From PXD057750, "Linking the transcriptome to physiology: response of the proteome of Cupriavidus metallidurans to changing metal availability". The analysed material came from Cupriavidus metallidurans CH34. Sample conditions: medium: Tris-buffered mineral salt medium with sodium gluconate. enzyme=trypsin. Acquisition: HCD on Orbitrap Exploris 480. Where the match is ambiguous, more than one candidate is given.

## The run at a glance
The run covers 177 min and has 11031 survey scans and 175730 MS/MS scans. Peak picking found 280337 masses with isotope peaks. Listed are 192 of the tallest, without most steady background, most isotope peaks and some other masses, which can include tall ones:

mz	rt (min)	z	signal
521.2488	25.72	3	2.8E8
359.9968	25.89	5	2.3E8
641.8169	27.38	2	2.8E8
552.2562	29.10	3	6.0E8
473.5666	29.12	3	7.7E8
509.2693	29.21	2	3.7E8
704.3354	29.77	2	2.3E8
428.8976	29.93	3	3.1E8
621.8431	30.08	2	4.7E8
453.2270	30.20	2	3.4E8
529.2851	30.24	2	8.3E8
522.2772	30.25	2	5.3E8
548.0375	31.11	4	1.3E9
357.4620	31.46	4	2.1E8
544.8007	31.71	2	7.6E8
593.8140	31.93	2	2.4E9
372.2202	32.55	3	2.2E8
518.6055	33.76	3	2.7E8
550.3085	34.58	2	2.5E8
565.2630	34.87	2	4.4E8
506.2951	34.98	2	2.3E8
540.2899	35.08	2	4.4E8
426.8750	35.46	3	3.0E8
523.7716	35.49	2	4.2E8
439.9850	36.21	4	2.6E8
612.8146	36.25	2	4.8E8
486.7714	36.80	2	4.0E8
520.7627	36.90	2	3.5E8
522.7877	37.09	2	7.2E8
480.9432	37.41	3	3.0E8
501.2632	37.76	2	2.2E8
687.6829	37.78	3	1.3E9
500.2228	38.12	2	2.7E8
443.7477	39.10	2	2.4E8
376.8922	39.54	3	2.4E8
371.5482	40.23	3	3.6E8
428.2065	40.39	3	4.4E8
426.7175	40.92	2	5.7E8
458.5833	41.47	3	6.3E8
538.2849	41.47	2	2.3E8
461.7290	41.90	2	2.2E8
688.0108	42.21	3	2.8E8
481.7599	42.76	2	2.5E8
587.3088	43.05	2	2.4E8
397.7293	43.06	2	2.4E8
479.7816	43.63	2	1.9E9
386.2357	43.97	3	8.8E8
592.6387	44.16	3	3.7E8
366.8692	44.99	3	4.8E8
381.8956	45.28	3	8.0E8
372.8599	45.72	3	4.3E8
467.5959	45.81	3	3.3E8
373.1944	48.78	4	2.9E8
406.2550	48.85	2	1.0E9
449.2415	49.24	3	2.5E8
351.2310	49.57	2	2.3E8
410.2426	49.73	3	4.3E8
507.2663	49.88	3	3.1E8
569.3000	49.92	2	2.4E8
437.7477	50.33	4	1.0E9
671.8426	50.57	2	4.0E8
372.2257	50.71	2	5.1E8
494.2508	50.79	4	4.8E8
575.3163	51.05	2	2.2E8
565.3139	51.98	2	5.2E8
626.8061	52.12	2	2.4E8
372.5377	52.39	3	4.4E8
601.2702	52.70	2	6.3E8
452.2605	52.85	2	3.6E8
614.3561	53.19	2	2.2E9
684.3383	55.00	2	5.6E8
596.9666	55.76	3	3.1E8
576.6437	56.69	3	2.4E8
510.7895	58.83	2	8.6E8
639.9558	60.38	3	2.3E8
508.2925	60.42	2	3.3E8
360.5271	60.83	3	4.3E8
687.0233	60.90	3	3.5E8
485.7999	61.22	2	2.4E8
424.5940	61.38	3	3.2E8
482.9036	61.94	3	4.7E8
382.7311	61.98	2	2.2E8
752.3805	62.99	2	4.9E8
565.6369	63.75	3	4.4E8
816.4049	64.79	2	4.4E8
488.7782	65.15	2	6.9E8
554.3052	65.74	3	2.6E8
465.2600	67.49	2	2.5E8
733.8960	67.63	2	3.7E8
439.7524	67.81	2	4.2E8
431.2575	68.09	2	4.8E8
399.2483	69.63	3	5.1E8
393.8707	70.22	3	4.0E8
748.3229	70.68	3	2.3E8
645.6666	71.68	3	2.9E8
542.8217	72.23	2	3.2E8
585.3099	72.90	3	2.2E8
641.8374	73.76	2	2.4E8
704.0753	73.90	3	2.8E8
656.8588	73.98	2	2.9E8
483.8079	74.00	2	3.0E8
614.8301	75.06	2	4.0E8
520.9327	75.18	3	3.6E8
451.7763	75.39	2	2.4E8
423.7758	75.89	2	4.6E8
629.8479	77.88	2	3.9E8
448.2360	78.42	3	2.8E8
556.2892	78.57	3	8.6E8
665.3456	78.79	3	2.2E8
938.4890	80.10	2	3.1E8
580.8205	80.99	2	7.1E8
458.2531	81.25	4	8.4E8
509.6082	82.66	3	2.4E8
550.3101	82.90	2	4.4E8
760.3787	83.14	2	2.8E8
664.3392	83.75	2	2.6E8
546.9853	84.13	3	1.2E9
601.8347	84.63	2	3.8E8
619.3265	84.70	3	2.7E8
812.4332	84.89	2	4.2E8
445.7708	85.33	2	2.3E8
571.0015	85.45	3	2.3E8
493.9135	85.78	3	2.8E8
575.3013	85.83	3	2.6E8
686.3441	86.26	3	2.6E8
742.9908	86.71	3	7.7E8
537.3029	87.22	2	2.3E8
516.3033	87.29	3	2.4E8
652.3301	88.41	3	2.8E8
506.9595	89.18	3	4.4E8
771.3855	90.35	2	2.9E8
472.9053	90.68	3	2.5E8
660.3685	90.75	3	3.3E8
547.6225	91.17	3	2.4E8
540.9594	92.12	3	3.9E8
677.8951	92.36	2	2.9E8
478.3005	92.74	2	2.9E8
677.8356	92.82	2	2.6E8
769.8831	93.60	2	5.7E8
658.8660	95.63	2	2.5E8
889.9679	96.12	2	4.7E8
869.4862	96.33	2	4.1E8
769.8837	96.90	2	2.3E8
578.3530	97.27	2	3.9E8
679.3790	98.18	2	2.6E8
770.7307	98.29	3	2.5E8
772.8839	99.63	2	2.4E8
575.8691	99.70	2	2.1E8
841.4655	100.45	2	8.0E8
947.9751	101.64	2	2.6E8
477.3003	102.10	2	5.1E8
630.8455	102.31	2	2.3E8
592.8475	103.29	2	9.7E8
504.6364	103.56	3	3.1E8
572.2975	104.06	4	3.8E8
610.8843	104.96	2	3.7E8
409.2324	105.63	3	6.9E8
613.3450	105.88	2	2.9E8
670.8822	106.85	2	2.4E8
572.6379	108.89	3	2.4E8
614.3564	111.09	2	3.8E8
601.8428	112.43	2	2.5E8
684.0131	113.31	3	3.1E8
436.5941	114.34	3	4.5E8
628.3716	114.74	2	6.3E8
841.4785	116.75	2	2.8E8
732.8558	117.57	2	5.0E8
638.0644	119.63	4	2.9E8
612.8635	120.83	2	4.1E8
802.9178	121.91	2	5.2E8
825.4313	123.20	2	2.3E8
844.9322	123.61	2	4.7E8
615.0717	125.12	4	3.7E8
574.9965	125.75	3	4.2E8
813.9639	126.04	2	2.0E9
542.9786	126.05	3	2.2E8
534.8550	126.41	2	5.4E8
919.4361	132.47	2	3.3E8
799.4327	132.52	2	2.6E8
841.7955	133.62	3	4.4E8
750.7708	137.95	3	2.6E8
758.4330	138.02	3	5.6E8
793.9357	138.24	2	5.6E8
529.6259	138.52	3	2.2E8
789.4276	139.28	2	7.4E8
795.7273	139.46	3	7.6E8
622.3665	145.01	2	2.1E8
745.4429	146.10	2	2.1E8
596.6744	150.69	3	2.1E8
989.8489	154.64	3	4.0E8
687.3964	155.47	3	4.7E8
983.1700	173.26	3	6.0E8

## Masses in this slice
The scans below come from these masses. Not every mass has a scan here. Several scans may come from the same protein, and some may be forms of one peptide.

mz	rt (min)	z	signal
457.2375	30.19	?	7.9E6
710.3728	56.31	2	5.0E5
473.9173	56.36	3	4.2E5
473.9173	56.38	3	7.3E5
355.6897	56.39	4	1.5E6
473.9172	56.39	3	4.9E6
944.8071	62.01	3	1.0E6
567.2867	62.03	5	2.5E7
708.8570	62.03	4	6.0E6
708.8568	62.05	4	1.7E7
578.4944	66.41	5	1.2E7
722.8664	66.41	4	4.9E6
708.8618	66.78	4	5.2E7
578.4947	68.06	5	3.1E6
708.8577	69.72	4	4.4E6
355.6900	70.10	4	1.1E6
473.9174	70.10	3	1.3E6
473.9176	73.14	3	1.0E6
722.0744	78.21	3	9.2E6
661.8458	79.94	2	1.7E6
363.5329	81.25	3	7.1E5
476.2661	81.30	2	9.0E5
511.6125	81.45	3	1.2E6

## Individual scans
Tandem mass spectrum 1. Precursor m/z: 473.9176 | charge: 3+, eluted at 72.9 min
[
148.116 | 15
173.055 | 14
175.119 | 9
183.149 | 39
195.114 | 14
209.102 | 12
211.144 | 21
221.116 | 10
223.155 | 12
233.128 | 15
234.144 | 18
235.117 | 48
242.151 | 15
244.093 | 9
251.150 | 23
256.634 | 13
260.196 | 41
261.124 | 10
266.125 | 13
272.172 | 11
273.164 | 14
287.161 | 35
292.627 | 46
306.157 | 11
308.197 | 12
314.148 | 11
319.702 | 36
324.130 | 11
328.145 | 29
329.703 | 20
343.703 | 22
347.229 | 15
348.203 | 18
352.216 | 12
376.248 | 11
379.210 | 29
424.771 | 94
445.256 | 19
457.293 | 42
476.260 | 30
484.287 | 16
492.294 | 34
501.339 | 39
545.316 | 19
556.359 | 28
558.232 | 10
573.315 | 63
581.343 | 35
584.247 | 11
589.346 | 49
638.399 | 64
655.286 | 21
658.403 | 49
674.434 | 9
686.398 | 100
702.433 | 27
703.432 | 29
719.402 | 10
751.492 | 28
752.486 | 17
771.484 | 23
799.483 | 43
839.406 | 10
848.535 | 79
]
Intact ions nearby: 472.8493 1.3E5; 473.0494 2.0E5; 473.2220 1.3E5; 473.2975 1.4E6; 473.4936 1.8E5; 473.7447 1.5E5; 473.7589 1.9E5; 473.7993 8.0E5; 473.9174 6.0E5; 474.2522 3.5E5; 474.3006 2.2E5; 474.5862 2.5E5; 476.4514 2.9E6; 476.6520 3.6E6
Ions assigned: a2 233.128; y2 234.144; b4^2 235.117; b2 261.124; b5^2 292.627; b3-18 314.148; b6^2 328.145; y3 347.229; y9^2 476.260; y4 484.287; y5 581.343; b5 584.247; b6 655.286; b8 839.406
Match: PYAHDALAPHISK (confidence 99%)
Source protein: Superoxide dismutase (sodB, Q1LR01)

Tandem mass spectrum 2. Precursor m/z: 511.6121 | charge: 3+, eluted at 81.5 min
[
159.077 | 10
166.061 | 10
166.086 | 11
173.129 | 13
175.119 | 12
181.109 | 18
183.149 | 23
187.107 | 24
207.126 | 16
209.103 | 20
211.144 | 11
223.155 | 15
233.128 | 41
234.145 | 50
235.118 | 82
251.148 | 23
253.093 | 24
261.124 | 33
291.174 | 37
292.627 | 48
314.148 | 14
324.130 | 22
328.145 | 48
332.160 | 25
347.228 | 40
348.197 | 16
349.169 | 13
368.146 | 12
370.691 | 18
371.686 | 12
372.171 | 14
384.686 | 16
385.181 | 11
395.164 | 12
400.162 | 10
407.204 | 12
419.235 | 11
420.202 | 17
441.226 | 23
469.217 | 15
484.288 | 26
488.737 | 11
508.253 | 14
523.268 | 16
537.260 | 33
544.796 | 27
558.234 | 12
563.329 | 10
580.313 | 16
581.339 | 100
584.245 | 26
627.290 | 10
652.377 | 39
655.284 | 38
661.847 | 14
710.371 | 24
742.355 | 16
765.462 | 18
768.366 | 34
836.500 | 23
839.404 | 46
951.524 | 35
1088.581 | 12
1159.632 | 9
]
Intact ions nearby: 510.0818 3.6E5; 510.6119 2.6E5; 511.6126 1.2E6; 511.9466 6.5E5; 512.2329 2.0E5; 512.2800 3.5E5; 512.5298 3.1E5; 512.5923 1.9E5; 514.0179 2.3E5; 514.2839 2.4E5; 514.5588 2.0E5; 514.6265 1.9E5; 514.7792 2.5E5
Against scan 1, the neutral mass is about 113.08 Da heavier. Shared peaks include scan 1's y2, y3, y4 and y5. Moved by the same mass, divided by the ion's charge: that scan's b5^2 to 349.169 (b6^2 here), b6 to 768.366 (b7 here), b6^2 to 384.686 (b7^2 here).
Ions assigned: int(AH-28) 181.109; a2 183.149; int(AH) 209.103; b2 211.144; int(HI-28) 223.155; int(PY-28) 233.128; y2 234.145; int(PH) 235.118; int(HI) 251.148; int(HD) 253.093; int(PY) 261.124; y5^2 291.174; int(AHD) 324.130; int(PYA) 332.160; y3 347.228; b6^2 349.169; b7^2 384.686; int(AHDA) 395.164; b8^2 441.226; int(PYAH) 469.217; y4 484.288; y10^2 544.796; y5-18 563.329; y11^2 580.313; y5 581.339; int(PYAHD) 584.245; y6 652.377; int(PYAHDA) 655.284; y12^2 661.847; y13^2 710.371; y7 765.462; b7 768.366; y8 836.500; y9 951.524; y10 1088.581
Match: LPYAHDALAPHISK (confidence 99%)
Source protein: Superoxide dismutase (sodB, Q1LR01)

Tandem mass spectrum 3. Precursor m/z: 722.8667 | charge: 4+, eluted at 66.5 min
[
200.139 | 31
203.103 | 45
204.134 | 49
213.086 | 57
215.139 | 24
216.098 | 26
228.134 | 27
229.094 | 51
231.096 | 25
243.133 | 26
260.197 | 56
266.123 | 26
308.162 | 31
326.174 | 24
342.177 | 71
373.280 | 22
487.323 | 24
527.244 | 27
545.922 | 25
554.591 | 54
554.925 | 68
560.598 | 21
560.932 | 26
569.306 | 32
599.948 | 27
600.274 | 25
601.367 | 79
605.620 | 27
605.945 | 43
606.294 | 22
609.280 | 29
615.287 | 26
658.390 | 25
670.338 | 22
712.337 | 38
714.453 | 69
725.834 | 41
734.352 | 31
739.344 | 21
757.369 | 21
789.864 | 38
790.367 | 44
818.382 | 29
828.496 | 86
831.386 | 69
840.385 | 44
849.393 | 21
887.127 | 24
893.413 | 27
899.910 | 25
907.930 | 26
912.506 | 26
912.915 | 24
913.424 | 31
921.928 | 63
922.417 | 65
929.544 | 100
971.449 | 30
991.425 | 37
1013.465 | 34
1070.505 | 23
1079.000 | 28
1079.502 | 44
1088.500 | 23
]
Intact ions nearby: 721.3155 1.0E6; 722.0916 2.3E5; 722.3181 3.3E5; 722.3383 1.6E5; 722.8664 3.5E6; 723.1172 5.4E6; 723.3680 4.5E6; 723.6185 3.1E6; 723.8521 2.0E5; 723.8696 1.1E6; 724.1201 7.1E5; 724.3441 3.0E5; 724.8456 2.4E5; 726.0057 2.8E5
Ions assigned: int(NL-28) 200.139; a2 203.103; b2-18 213.086; int(TL) 215.139; int(TN) 216.098; int(NL) 228.134; int(NN) 229.094; b2 231.096; int(LE) 243.133; y2 260.197; int(HQ) 266.123; b3-18 326.174; int(NLN) 342.177; y3 373.280; y4 487.323; y5 601.367; y6 714.453; b11-18^2 725.834; b6-18 739.344; b12-18^2 789.864; b12-17^2 790.367; y7 828.496; b13-18^2 840.385; b13^2 849.393; y8-17 912.506; b14-18^2 921.928; b14-17^2 922.417; y8 929.544; b15-18^2 971.449; b8-18 991.425; b17-18^2 1079.000; b17-17^2 1079.502
Match: ETLEFHHDK[Carbamidomethyl]HHQTYVTNLNNLIK (confidence 20%); else ETLEFHHDKH[Carbamidomethyl]HQTYVTNLNNLIK (confidence 5%); else ETLEFHHDKHH[Carbamidomethyl]QTYVTNLNNLIK (confidence 5%); else anything else (confidence 70%)
Source protein: Superoxide dismutase (sodB, Q1LR01), if the peptide is right

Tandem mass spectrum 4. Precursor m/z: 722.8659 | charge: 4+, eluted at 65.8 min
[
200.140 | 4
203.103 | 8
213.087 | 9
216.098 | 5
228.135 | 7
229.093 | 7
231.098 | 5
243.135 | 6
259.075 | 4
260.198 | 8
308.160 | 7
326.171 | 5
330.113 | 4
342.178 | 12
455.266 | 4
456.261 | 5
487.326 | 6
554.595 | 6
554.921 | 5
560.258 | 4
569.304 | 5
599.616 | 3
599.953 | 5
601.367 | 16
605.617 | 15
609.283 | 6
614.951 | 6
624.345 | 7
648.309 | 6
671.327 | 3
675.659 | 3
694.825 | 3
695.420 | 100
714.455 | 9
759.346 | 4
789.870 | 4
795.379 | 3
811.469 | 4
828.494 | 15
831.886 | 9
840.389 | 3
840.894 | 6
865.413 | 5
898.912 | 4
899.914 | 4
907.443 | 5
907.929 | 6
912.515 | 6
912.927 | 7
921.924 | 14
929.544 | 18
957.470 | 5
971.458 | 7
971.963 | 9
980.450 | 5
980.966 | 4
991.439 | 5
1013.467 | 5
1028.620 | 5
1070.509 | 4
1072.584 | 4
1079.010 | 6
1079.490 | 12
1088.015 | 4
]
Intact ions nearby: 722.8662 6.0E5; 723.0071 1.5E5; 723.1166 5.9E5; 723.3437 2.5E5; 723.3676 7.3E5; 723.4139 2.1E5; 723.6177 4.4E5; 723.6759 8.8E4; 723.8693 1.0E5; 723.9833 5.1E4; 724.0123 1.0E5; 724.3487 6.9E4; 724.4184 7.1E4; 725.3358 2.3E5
Ions assigned: a2 203.103; b2-18 213.087; b2 231.098; y2 260.198; b3-18 326.171; int(NLN) 342.178; int(LNNL) 455.266; y4 487.326; y5 601.367; y6 714.455; b12-18^2 789.870; y7-17 811.469; y7 828.494; b13-18^2 840.389; b13-17^2 840.894; y8-17 912.515; b14-18^2 921.924; y8 929.544; b15-18^2 971.458; b15-17^2 971.963; b15^2 980.450; b8-18 991.439; y9 1028.620; b17-18^2 1079.010; b17-17^2 1079.490; b17^2 1088.015
Match: ETLEFHHDK[Carbamidomethyl]HHQTYVTNLNNLIK (confidence 15%); else ETLEFHHDKH[Carbamidomethyl]HQTYVTNLNNLIK (confidence 5%); else ETLEFHHDKHH[Carbamidomethyl]QTYVTNLNNLIK (confidence 5%); else anything else (confidence 75%)
Source protein: Superoxide dismutase (sodB, Q1LR01), if the peptide is right

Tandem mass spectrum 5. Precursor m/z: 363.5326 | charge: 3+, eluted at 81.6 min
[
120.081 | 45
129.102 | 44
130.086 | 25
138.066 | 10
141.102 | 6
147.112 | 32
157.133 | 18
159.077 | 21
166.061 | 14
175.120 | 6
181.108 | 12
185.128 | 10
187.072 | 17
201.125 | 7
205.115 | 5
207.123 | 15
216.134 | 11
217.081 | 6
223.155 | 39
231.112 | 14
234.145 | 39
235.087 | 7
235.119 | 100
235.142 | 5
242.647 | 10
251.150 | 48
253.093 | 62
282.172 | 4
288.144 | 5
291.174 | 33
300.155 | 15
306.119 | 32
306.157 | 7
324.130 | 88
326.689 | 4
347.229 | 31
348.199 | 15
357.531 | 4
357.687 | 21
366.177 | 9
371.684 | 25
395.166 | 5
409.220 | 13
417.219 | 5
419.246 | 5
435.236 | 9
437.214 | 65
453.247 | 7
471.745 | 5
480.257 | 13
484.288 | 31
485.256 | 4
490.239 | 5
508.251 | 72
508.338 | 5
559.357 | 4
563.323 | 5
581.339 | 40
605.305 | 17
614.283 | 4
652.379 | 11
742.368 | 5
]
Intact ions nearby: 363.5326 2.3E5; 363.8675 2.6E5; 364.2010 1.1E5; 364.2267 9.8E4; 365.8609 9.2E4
Relative to scan 1, the neutral mass is about 331.16 Da lighter. Shared peaks include scan 1's y2, y3, y4 and y5. Shifted by that mass: that scan's b5 to 253.093 (b2 here), b6 to 324.130 (b3 here), b8 to 508.251 (b5 here).
Ions assigned: y1-18 129.102; y1-17 130.086; y1 147.112; int(AL-28) 157.133; int(DA-28) 159.077; int(AL) 185.128; int(DA) 187.072; int(IS) 201.125; int(PH-28) 207.123; y2-18 216.134; int(HI-28) 223.155; y2 234.145; int(PH) 235.119; y4^2 242.647; int(HI) 251.150; b2 253.093; y5-18^2 282.172; y5^2 291.174; int(DAL) 300.155; b3-18 306.119; int(APH) 306.157; b3 324.130; y6^2 326.689; y3 347.229; parent-18^3 357.531; b7^2 371.684; a4 409.220; int(PHIS) 435.236; b4 437.214; b9^2 471.745; a5 480.257; y4 484.288; b5-18 490.239; b5 508.251; y5 581.339; b6 605.305; y6 652.379; b7 742.368
Match: HDALAPHISK (confidence 99%)
Source protein: Superoxide dismutase (sodB, Q1LR01)

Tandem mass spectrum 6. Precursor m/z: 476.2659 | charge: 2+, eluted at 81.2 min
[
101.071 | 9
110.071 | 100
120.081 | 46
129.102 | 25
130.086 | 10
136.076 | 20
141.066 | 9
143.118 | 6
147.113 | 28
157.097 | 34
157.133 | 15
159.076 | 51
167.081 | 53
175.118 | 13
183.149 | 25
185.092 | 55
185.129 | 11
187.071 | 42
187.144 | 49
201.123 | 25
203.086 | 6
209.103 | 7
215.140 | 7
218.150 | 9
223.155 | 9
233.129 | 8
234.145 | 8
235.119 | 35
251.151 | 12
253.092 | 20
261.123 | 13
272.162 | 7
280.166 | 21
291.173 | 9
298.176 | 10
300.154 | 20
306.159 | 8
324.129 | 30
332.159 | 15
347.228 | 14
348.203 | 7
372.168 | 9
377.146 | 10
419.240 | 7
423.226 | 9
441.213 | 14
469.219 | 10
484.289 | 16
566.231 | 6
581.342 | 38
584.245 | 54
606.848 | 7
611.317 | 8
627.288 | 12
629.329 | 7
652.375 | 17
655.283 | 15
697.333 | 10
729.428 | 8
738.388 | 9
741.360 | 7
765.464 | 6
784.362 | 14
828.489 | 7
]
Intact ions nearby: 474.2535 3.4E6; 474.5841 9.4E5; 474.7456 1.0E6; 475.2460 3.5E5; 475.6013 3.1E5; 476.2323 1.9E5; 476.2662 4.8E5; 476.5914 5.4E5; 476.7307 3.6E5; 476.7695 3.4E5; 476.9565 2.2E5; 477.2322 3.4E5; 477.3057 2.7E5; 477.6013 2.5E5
Compared with scan 5, the neutral mass is about 137.06 Da lighter. The peaks in common include that scan's y1, y2, y3, y4, y5, y5^2 and y6. Moved by the same mass: that scan's b3 to 187.071 (b2 here), b4 to 300.154 (b3 here).
Ions assigned: imm H 110.071; y1-18 129.102; y1-17 130.086; y1 147.113; a2 159.076; b2 187.071; y2 234.145; a3 272.162; y5^2 291.173; b3 300.154; y3 347.228; int(PHI) 348.203; int(LAPH) 419.240; y4 484.289; y5 581.342; y6 652.375; y7 765.464
Match: DALAPHISK (confidence 99%)
Source protein: Superoxide dismutase (sodB, Q1LR01)

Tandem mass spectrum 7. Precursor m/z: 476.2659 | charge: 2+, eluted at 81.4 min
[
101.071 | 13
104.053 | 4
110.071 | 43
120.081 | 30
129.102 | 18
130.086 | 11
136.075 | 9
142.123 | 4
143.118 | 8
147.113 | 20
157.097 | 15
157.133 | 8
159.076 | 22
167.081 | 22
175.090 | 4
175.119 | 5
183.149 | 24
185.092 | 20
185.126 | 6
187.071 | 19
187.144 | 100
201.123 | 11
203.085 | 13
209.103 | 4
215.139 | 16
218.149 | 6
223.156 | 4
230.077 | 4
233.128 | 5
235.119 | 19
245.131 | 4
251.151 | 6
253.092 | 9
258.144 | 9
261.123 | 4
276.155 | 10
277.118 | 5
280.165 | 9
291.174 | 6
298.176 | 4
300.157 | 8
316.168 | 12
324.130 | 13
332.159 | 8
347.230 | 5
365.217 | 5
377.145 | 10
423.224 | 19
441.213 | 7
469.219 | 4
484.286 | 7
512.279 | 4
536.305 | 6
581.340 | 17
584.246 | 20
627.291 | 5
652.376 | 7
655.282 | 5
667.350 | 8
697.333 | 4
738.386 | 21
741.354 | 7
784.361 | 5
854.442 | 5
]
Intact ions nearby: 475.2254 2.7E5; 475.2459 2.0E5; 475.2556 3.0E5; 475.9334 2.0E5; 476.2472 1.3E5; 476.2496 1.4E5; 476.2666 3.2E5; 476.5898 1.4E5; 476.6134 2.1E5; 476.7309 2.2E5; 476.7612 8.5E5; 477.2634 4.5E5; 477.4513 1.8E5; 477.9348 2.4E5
The same precursor as scan 6 and at about the same time. Recurring here: that scan's b2, b3, y1, y3, y4, y5, y5^2 and y6.
Ions assigned: imm H 110.071; y1-18 129.102; y1-17 130.086; y1 147.113; a2 159.076; b2 187.071; y5^2 291.174; b3 300.157; y3 347.230; y4 484.286; y5 581.340; y6 652.376
Match: DALAPHISK (confidence 99%)
Source protein: Superoxide dismutase (sodB, Q1LR01)

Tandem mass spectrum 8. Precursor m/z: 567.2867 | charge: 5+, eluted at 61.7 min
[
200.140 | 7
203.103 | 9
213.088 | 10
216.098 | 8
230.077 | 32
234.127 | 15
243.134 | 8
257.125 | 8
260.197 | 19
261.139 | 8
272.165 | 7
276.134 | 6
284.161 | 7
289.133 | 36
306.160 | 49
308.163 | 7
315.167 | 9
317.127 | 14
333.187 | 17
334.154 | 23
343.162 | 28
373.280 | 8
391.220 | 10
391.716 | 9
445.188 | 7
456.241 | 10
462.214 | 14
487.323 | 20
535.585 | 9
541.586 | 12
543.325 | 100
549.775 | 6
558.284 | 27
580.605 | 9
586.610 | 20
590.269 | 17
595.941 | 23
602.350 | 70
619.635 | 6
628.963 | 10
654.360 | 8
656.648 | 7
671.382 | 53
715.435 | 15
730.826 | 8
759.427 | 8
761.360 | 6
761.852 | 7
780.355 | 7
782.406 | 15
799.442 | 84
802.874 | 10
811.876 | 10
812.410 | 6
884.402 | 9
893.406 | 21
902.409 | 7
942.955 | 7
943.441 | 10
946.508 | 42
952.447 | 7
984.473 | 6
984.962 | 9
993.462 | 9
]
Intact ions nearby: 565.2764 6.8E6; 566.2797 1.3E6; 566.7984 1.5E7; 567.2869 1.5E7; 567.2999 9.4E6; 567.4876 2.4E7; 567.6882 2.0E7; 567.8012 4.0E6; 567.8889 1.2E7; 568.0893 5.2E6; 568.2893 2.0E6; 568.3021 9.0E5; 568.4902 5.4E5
Ions assigned: a2 203.103; b2-18 213.088; y2 260.197; int(VTN) 315.167; int(NLN[Deamidated]) 343.162; y3 373.280; y4 487.323; y5 602.350; y6 715.435; b13-18^2 811.876; b14-18^2 893.406; b14^2 902.409; b15-17^2 943.441; b16-18^2 993.462
Match: ETLEFHHDKHHQTYVTNLN[Deamidated]NLIK (confidence 85%); else anything else (confidence 15%)
Source protein: Superoxide dismutase (sodB, Q1LR01)

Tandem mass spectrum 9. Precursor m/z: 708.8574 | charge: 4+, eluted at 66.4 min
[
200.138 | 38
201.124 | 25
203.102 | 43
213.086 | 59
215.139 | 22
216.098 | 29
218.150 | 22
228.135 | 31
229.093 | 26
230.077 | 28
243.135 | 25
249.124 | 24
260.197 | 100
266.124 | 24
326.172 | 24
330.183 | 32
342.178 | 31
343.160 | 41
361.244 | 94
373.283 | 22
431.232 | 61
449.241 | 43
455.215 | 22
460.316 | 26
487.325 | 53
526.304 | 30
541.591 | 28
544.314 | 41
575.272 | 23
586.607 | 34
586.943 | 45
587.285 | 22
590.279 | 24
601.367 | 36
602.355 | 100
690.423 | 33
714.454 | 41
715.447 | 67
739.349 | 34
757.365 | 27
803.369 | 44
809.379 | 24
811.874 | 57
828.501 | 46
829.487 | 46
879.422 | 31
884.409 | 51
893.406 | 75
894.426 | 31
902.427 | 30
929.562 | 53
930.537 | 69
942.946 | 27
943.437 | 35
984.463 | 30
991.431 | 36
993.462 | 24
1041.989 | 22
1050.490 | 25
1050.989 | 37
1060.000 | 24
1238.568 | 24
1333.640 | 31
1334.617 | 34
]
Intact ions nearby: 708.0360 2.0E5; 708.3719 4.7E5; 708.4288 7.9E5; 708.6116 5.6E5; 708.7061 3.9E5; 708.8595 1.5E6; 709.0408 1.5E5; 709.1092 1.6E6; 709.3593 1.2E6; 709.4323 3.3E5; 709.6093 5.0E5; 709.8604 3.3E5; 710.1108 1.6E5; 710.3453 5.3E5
Ions assigned: a2 203.102; b2-18 213.086; y2 260.197; b3-18 326.172; int(LNN) 342.178; y3 373.283; b4-18 455.215; y4 487.325; y5 601.367; y6 714.454; b6-18 739.349; b6 757.365; b13-18^2 811.874; y7 829.487; b14-18^2 893.406; b7 894.426; b14^2 902.427; y8 930.537; b15-18^2 942.946; b15-17^2 943.437; b8-18 991.431; b16-18^2 993.462; b17-18^2 1050.989; b17^2 1060.000
Match: ETLEFHHDKHHQTYVTN[Deamidated]LNNLIK (confidence 45%); else ETLEFHHDKHHQTYVTNLN[Deamidated]NLIK (confidence 35%); else ETLEFHHDKHHQTYVTNLNN[Deamidated]LIK (confidence 5%)
Source protein: Superoxide dismutase (sodB, Q1LR01)

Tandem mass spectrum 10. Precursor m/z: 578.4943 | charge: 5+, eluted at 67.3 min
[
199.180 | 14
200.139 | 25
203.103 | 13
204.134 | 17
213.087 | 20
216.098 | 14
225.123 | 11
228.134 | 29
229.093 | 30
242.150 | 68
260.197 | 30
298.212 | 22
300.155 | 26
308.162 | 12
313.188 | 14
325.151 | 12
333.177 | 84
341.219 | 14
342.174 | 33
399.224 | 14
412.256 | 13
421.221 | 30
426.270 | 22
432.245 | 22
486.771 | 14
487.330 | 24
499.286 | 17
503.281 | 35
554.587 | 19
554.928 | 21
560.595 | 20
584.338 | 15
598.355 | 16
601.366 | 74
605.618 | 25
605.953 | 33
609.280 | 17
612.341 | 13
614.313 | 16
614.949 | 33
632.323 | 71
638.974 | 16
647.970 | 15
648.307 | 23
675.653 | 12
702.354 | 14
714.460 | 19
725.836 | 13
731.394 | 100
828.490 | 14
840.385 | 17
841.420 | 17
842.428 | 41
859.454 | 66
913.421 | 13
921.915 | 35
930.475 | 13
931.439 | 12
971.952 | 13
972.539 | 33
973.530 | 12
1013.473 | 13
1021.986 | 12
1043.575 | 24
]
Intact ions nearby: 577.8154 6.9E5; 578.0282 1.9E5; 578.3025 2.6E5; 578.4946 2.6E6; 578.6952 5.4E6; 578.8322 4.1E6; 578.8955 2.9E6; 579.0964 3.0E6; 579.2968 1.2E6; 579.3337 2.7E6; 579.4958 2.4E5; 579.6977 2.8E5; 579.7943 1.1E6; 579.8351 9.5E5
Ions assigned: a2 203.103; b2-18 213.087; y2 260.197; y4 487.330; y5-17 584.338; y5 601.366; y6 714.460; b11-18^2 725.836; y7 828.490; b13-18^2 840.385; b14-18^2 921.915; b15-17^2 971.952; b16-18^2 1021.986
Match: ETLEFHHDK[Carbamidomethyl]HHQTYVTNLNNLIK (confidence 15%); else ETLEFHHDKH[Carbamidomethyl]HQTYVTNLNNLIK (confidence 5%); else ETLEFHHDKHH[Carbamidomethyl]QTYVTNLNNLIK (confidence 5%); else ETLEFHH[Carbamidomethyl]DKHHQTYVTNLNNLIK (confidence 5%); else anything else (confidence 70%)
Source protein: Superoxide dismutase (sodB, Q1LR01), if the peptide is right

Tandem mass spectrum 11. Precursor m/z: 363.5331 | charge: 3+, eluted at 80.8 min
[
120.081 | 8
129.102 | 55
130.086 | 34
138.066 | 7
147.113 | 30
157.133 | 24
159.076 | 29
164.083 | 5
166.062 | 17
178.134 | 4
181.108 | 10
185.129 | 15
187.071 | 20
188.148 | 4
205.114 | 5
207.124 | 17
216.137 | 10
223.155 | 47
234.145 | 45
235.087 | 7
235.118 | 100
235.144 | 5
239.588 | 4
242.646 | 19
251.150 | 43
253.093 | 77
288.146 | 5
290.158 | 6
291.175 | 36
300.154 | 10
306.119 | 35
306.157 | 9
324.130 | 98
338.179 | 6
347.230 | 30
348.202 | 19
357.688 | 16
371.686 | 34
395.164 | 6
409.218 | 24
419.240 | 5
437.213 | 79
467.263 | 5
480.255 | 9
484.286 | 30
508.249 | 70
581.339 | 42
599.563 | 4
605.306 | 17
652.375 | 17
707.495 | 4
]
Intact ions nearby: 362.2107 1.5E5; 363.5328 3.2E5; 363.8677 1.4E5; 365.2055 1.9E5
Same precursor as scan 5. Recurring here: that scan's y1, y2, y3, y4, y4^2, y5, y5^2 and y6.
Ions assigned: y1-18 129.102; y1-17 130.086; y1 147.113; int(AL-28) 157.133; int(DA-28) 159.076; int(AL) 185.129; int(DA) 187.071; int(PH-28) 207.124; y2-18 216.137; int(HI-28) 223.155; y2 234.145; b2-18 235.087; int(PH) 235.118; y4^2 242.646; int(HI) 251.150; b2 253.093; y5^2 291.175; int(DAL) 300.154; b3-18 306.119; int(APH) 306.157; b3 324.130; y3 347.230; int(PHI) 348.202; b7^2 371.686; a4 409.218; int(LAPH) 419.240; b4 437.213; y4-17 467.263; a5 480.255; y4 484.286; b5 508.249; y5 581.339; b6 605.306; y6 652.375
Match: HDALAPHISK (confidence 99%)
Source protein: Superoxide dismutase (sodB, Q1LR01)

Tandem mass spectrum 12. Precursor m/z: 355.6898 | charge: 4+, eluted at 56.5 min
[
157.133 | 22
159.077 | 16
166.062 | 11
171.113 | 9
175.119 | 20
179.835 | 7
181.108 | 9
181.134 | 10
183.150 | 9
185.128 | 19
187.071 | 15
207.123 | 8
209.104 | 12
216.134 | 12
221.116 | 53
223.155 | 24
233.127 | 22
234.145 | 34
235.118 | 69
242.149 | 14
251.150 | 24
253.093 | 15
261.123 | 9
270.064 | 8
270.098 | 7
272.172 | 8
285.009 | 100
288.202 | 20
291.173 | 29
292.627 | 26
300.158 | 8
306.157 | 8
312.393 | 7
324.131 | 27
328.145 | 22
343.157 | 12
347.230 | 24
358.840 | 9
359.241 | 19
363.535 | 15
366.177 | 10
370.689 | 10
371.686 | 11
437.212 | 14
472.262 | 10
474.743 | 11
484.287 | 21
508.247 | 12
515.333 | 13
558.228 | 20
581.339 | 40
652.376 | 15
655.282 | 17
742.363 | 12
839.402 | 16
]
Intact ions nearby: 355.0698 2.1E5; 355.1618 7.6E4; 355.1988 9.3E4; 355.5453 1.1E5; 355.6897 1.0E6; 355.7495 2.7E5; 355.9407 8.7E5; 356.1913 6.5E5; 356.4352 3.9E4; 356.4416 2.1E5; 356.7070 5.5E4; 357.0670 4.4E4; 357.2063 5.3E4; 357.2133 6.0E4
The same neutral mass as scan 1, at another charge, but 16 min earlier. Recurring here: scan 1's b5^2, b6, b6^2, b8, y2, y3, y4 and y5.
Ions assigned: y2-18 216.134; a2 233.127; y2 234.145; b2 261.123; y5^2 291.173; b5^2 292.627; int(DAL) 300.158; int(APH) 306.157; int(AHD) 324.131; b6^2 328.145; y3 347.230; y10^3 363.535; int(HDAL) 437.212; y4 484.287; y5 581.339; y6 652.376; b6 655.282; b8 839.402
Match: PYAHDALAPHISK (confidence 99%)
Source protein: Superoxide dismutase (sodB, Q1LR01)

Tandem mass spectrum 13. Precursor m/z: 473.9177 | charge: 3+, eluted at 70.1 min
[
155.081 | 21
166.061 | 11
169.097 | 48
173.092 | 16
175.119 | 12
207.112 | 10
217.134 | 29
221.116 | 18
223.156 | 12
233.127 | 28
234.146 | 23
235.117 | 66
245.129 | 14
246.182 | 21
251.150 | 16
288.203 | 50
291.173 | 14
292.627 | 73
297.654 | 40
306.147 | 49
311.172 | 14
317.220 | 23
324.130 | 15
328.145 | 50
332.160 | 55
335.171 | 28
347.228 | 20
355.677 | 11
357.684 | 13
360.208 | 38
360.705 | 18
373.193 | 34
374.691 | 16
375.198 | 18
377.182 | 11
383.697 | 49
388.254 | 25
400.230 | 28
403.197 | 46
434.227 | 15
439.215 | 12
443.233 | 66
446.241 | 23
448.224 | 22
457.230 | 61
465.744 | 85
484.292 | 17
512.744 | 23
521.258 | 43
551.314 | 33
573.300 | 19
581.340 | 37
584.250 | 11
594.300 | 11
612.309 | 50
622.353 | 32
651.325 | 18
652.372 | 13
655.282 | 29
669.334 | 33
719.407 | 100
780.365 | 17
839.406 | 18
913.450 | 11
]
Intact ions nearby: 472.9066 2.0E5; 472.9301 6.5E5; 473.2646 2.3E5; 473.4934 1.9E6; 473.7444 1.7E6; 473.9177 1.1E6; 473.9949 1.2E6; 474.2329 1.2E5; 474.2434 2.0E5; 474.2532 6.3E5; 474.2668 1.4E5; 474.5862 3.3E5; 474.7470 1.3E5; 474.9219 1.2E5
The same precursor as scan 1, but 3 min earlier. The peaks in common include that scan's b5^2, b6, b6^2, b8, y2, y3, y4 and y5.
Ions assigned: a2 233.127; y2 234.146; b4^2 235.117; y5^2 291.173; b5^2 292.627; int(AHD) 324.130; b6^2 328.145; b3 332.160; y3 347.228; y4 484.292; y5 581.340; b5 584.250; y6 652.372; b6 655.282; b8 839.406
Match: PYAHDALAPHISK (confidence 99%)
Source protein: Superoxide dismutase (sodB, Q1LR01)

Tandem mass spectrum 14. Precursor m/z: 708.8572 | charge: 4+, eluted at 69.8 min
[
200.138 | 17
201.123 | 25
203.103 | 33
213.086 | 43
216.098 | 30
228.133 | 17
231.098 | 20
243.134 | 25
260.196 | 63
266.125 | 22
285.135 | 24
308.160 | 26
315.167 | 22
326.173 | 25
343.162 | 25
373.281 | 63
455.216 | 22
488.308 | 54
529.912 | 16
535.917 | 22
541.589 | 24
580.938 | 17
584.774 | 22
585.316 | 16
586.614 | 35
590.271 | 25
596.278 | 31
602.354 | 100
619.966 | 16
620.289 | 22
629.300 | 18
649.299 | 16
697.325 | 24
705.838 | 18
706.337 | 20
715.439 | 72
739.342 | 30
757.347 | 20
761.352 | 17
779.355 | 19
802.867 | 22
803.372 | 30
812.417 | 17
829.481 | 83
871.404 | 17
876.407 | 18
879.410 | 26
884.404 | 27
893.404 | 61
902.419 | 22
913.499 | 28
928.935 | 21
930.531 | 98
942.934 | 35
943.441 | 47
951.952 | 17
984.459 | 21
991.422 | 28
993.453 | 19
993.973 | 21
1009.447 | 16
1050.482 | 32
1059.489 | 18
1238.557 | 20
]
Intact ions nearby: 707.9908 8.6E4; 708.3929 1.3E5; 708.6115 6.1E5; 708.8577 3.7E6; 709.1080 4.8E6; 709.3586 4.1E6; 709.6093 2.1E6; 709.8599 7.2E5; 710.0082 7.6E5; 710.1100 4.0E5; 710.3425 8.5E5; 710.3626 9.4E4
Same neutral mass as scan 8, in a different charge state, but 8 min later. A modification may sit on another residue here, which would move the fragments between the two sites. Recurring here: that scan's b14^2, y2, y3, y5 and y6.
Ions assigned: int(VT) 201.123; a2 203.103; b2-18 213.086; int(TN) 216.098; b2 231.098; int(LE) 243.134; y2 260.196; int(HQ) 266.125; int(FH) 285.135; int(VTN) 315.167; b3-18 326.173; int(LNN[Deamidated]) 343.162; y3 373.281; b4-18 455.216; y4 488.308; y5-17 585.316; y5 602.354; b5 620.289; b11-18^2 697.325; b11^2 706.337; y6 715.439; b6-18 739.342; b6 757.347; b12-18^2 761.352; y7 829.481; b7-18 876.407; b14-18^2 893.404; b14^2 902.419; y8-17 913.499; y8 930.531; b15-18^2 942.934; b15-17^2 943.441; b15^2 951.952; b8-18 991.422; b16-18^2 993.453; b16-17^2 993.973; b8 1009.447; b17-18^2 1050.482; b17^2 1059.489
Match: ETLEFHHDKHHQTYVTNLNN[Deamidated]LIK (confidence 98%)
Source protein: Superoxide dismutase (sodB, Q1LR01)

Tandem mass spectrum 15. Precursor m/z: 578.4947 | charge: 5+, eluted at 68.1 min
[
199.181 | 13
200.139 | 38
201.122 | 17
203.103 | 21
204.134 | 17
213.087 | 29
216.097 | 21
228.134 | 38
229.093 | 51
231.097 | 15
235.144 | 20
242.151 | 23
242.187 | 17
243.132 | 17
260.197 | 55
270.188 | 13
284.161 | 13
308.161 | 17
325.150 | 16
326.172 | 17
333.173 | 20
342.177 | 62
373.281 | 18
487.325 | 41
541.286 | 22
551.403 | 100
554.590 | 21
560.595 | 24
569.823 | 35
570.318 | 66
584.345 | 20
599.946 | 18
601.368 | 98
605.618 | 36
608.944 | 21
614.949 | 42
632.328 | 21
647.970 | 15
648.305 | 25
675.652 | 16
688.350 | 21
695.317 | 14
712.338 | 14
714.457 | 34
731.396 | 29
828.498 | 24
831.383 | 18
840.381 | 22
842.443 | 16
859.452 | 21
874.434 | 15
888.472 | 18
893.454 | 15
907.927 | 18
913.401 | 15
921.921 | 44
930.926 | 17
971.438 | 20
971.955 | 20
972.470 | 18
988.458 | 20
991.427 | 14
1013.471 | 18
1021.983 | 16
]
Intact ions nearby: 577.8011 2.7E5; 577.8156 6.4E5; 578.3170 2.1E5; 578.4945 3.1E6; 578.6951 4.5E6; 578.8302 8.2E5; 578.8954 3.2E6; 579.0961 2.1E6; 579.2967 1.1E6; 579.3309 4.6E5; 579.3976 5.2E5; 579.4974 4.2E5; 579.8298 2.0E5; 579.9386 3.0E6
Ions assigned: a2 203.103; b2-18 213.087; b2 231.097; y2-18 242.187; y2 260.197; b3-18 326.172; int(NLN) 342.177; y3 373.281; y4 487.325; y5-17 584.345; y5 601.368; y6 714.457; y7 828.498; b13-18^2 840.381; b14-18^2 921.921; b14^2 930.926; b15-18^2 971.438; b15-17^2 971.955; b8-18 991.427; b16-18^2 1021.983
Match: ETLEFHHDK[Carbamidomethyl]HHQTYVTNLNNLIK (confidence 15%); else ETLEFHHDKH[Carbamidomethyl]HQTYVTNLNNLIK (confidence 5%); else ETLEFHHDKHH[Carbamidomethyl]QTYVTNLNNLIK (confidence 5%); else anything else (confidence 75%)
Source protein: Superoxide dismutase (sodB, Q1LR01), if the peptide is right

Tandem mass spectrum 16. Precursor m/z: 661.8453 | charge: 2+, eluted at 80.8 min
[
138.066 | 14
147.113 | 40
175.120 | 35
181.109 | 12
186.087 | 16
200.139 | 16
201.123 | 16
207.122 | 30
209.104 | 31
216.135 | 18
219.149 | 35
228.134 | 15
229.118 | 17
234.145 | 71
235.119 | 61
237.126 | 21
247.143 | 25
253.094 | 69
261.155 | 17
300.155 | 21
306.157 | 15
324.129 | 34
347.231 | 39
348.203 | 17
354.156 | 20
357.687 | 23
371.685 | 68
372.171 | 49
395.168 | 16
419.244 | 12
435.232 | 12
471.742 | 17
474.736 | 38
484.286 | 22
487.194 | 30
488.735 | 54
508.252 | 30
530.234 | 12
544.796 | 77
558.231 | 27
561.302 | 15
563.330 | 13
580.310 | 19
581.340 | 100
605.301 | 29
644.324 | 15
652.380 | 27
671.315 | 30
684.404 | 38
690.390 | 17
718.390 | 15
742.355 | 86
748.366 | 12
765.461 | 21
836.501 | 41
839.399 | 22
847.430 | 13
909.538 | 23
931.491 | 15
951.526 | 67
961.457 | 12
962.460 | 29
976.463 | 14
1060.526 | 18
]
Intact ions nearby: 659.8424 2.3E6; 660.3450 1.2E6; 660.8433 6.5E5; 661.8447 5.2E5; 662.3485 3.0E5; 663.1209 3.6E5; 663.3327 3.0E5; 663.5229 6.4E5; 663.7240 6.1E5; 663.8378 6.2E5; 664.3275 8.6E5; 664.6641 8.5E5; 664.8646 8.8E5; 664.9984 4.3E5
Relative to scan 12, the neutral mass is about 97.05 Da lighter. Shared peaks include scan 12's y2, y3, y4, y5 and y6. Shifted by that mass: scan 12's b6 to 558.231 (b5 here), b8 to 742.355 (b7 here).
Ions assigned: y1 147.113; int(AH-28) 181.109; int(IS) 201.123; int(AH) 209.104; y2-18 216.135; y2 234.145; int(PH) 235.119; int(HD) 253.094; int(DAL) 300.155; int(APH) 306.157; int(AHD) 324.129; y3 347.231; int(PHI) 348.203; b3-18 354.156; b3 372.171; int(AHDA) 395.168; int(PHIS) 435.232; y4 484.286; b4 487.194; b9^2 488.735; a5 530.234; y10^2 544.796; b5 558.231; y5-18 563.330; y11^2 580.310; y5 581.340; y6 652.380; b6 671.315; b7 742.355; y7 765.461; y8 836.501; b8 839.399; y9 951.526; b9 976.463
Match: YAHDALAPHISK (confidence 99%)
Source protein: Superoxide dismutase (sodB, Q1LR01)

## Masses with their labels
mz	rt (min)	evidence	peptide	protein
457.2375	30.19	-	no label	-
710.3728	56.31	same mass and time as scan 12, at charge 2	PYAHDALAPHISK	sodB
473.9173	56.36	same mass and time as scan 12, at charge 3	PYAHDALAPHISK	sodB
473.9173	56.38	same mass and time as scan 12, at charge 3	PYAHDALAPHISK	sodB
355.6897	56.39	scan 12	PYAHDALAPHISK	sodB
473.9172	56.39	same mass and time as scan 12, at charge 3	PYAHDALAPHISK	sodB
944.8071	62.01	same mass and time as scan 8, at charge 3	ETLEFHHDKHHQTYVTNLN[Deamidated]NLIK	sodB
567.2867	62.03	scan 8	ETLEFHHDKHHQTYVTNLN[Deamidated]NLIK	sodB
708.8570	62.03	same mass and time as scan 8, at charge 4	ETLEFHHDKHHQTYVTNLN[Deamidated]NLIK	sodB
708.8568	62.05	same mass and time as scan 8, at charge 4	ETLEFHHDKHHQTYVTNLN[Deamidated]NLIK	sodB
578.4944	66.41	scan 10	ETLEFHHDK[Carbamidomethyl]HHQTYVTNLNNLIK (only a guess)	sodB, if the peptide is right
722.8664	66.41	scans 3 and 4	ETLEFHHDK[Carbamidomethyl]HHQTYVTNLNNLIK (only a guess)	sodB, if the peptide is right
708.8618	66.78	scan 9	ETLEFHHDKHHQTYVTN[Deamidated]LNNLIK (site uncertain)	sodB
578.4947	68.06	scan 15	ETLEFHHDK[Carbamidomethyl]HHQTYVTNLNNLIK (only a guess)	sodB, if the peptide is right
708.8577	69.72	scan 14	ETLEFHHDKHHQTYVTNLNN[Deamidated]LIK	sodB
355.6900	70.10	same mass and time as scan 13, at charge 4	PYAHDALAPHISK	sodB
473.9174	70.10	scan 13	PYAHDALAPHISK	sodB
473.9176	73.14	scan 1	PYAHDALAPHISK	sodB
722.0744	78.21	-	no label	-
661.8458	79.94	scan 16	YAHDALAPHISK	sodB
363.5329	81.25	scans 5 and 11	HDALAPHISK	sodB
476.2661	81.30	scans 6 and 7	DALAPHISK	sodB
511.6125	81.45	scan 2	LPYAHDALAPHISK	sodB

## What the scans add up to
- Scans 1, 2, 5, 6, 7, 8, 9, 11, 12, 13, 14 and 16: 6 peptides of Superoxide dismutase (sodB, Q1LR01). These scans cover residues 8-44 of its 192 residues. Scans 3, 4, 10 and 15 may belong here too.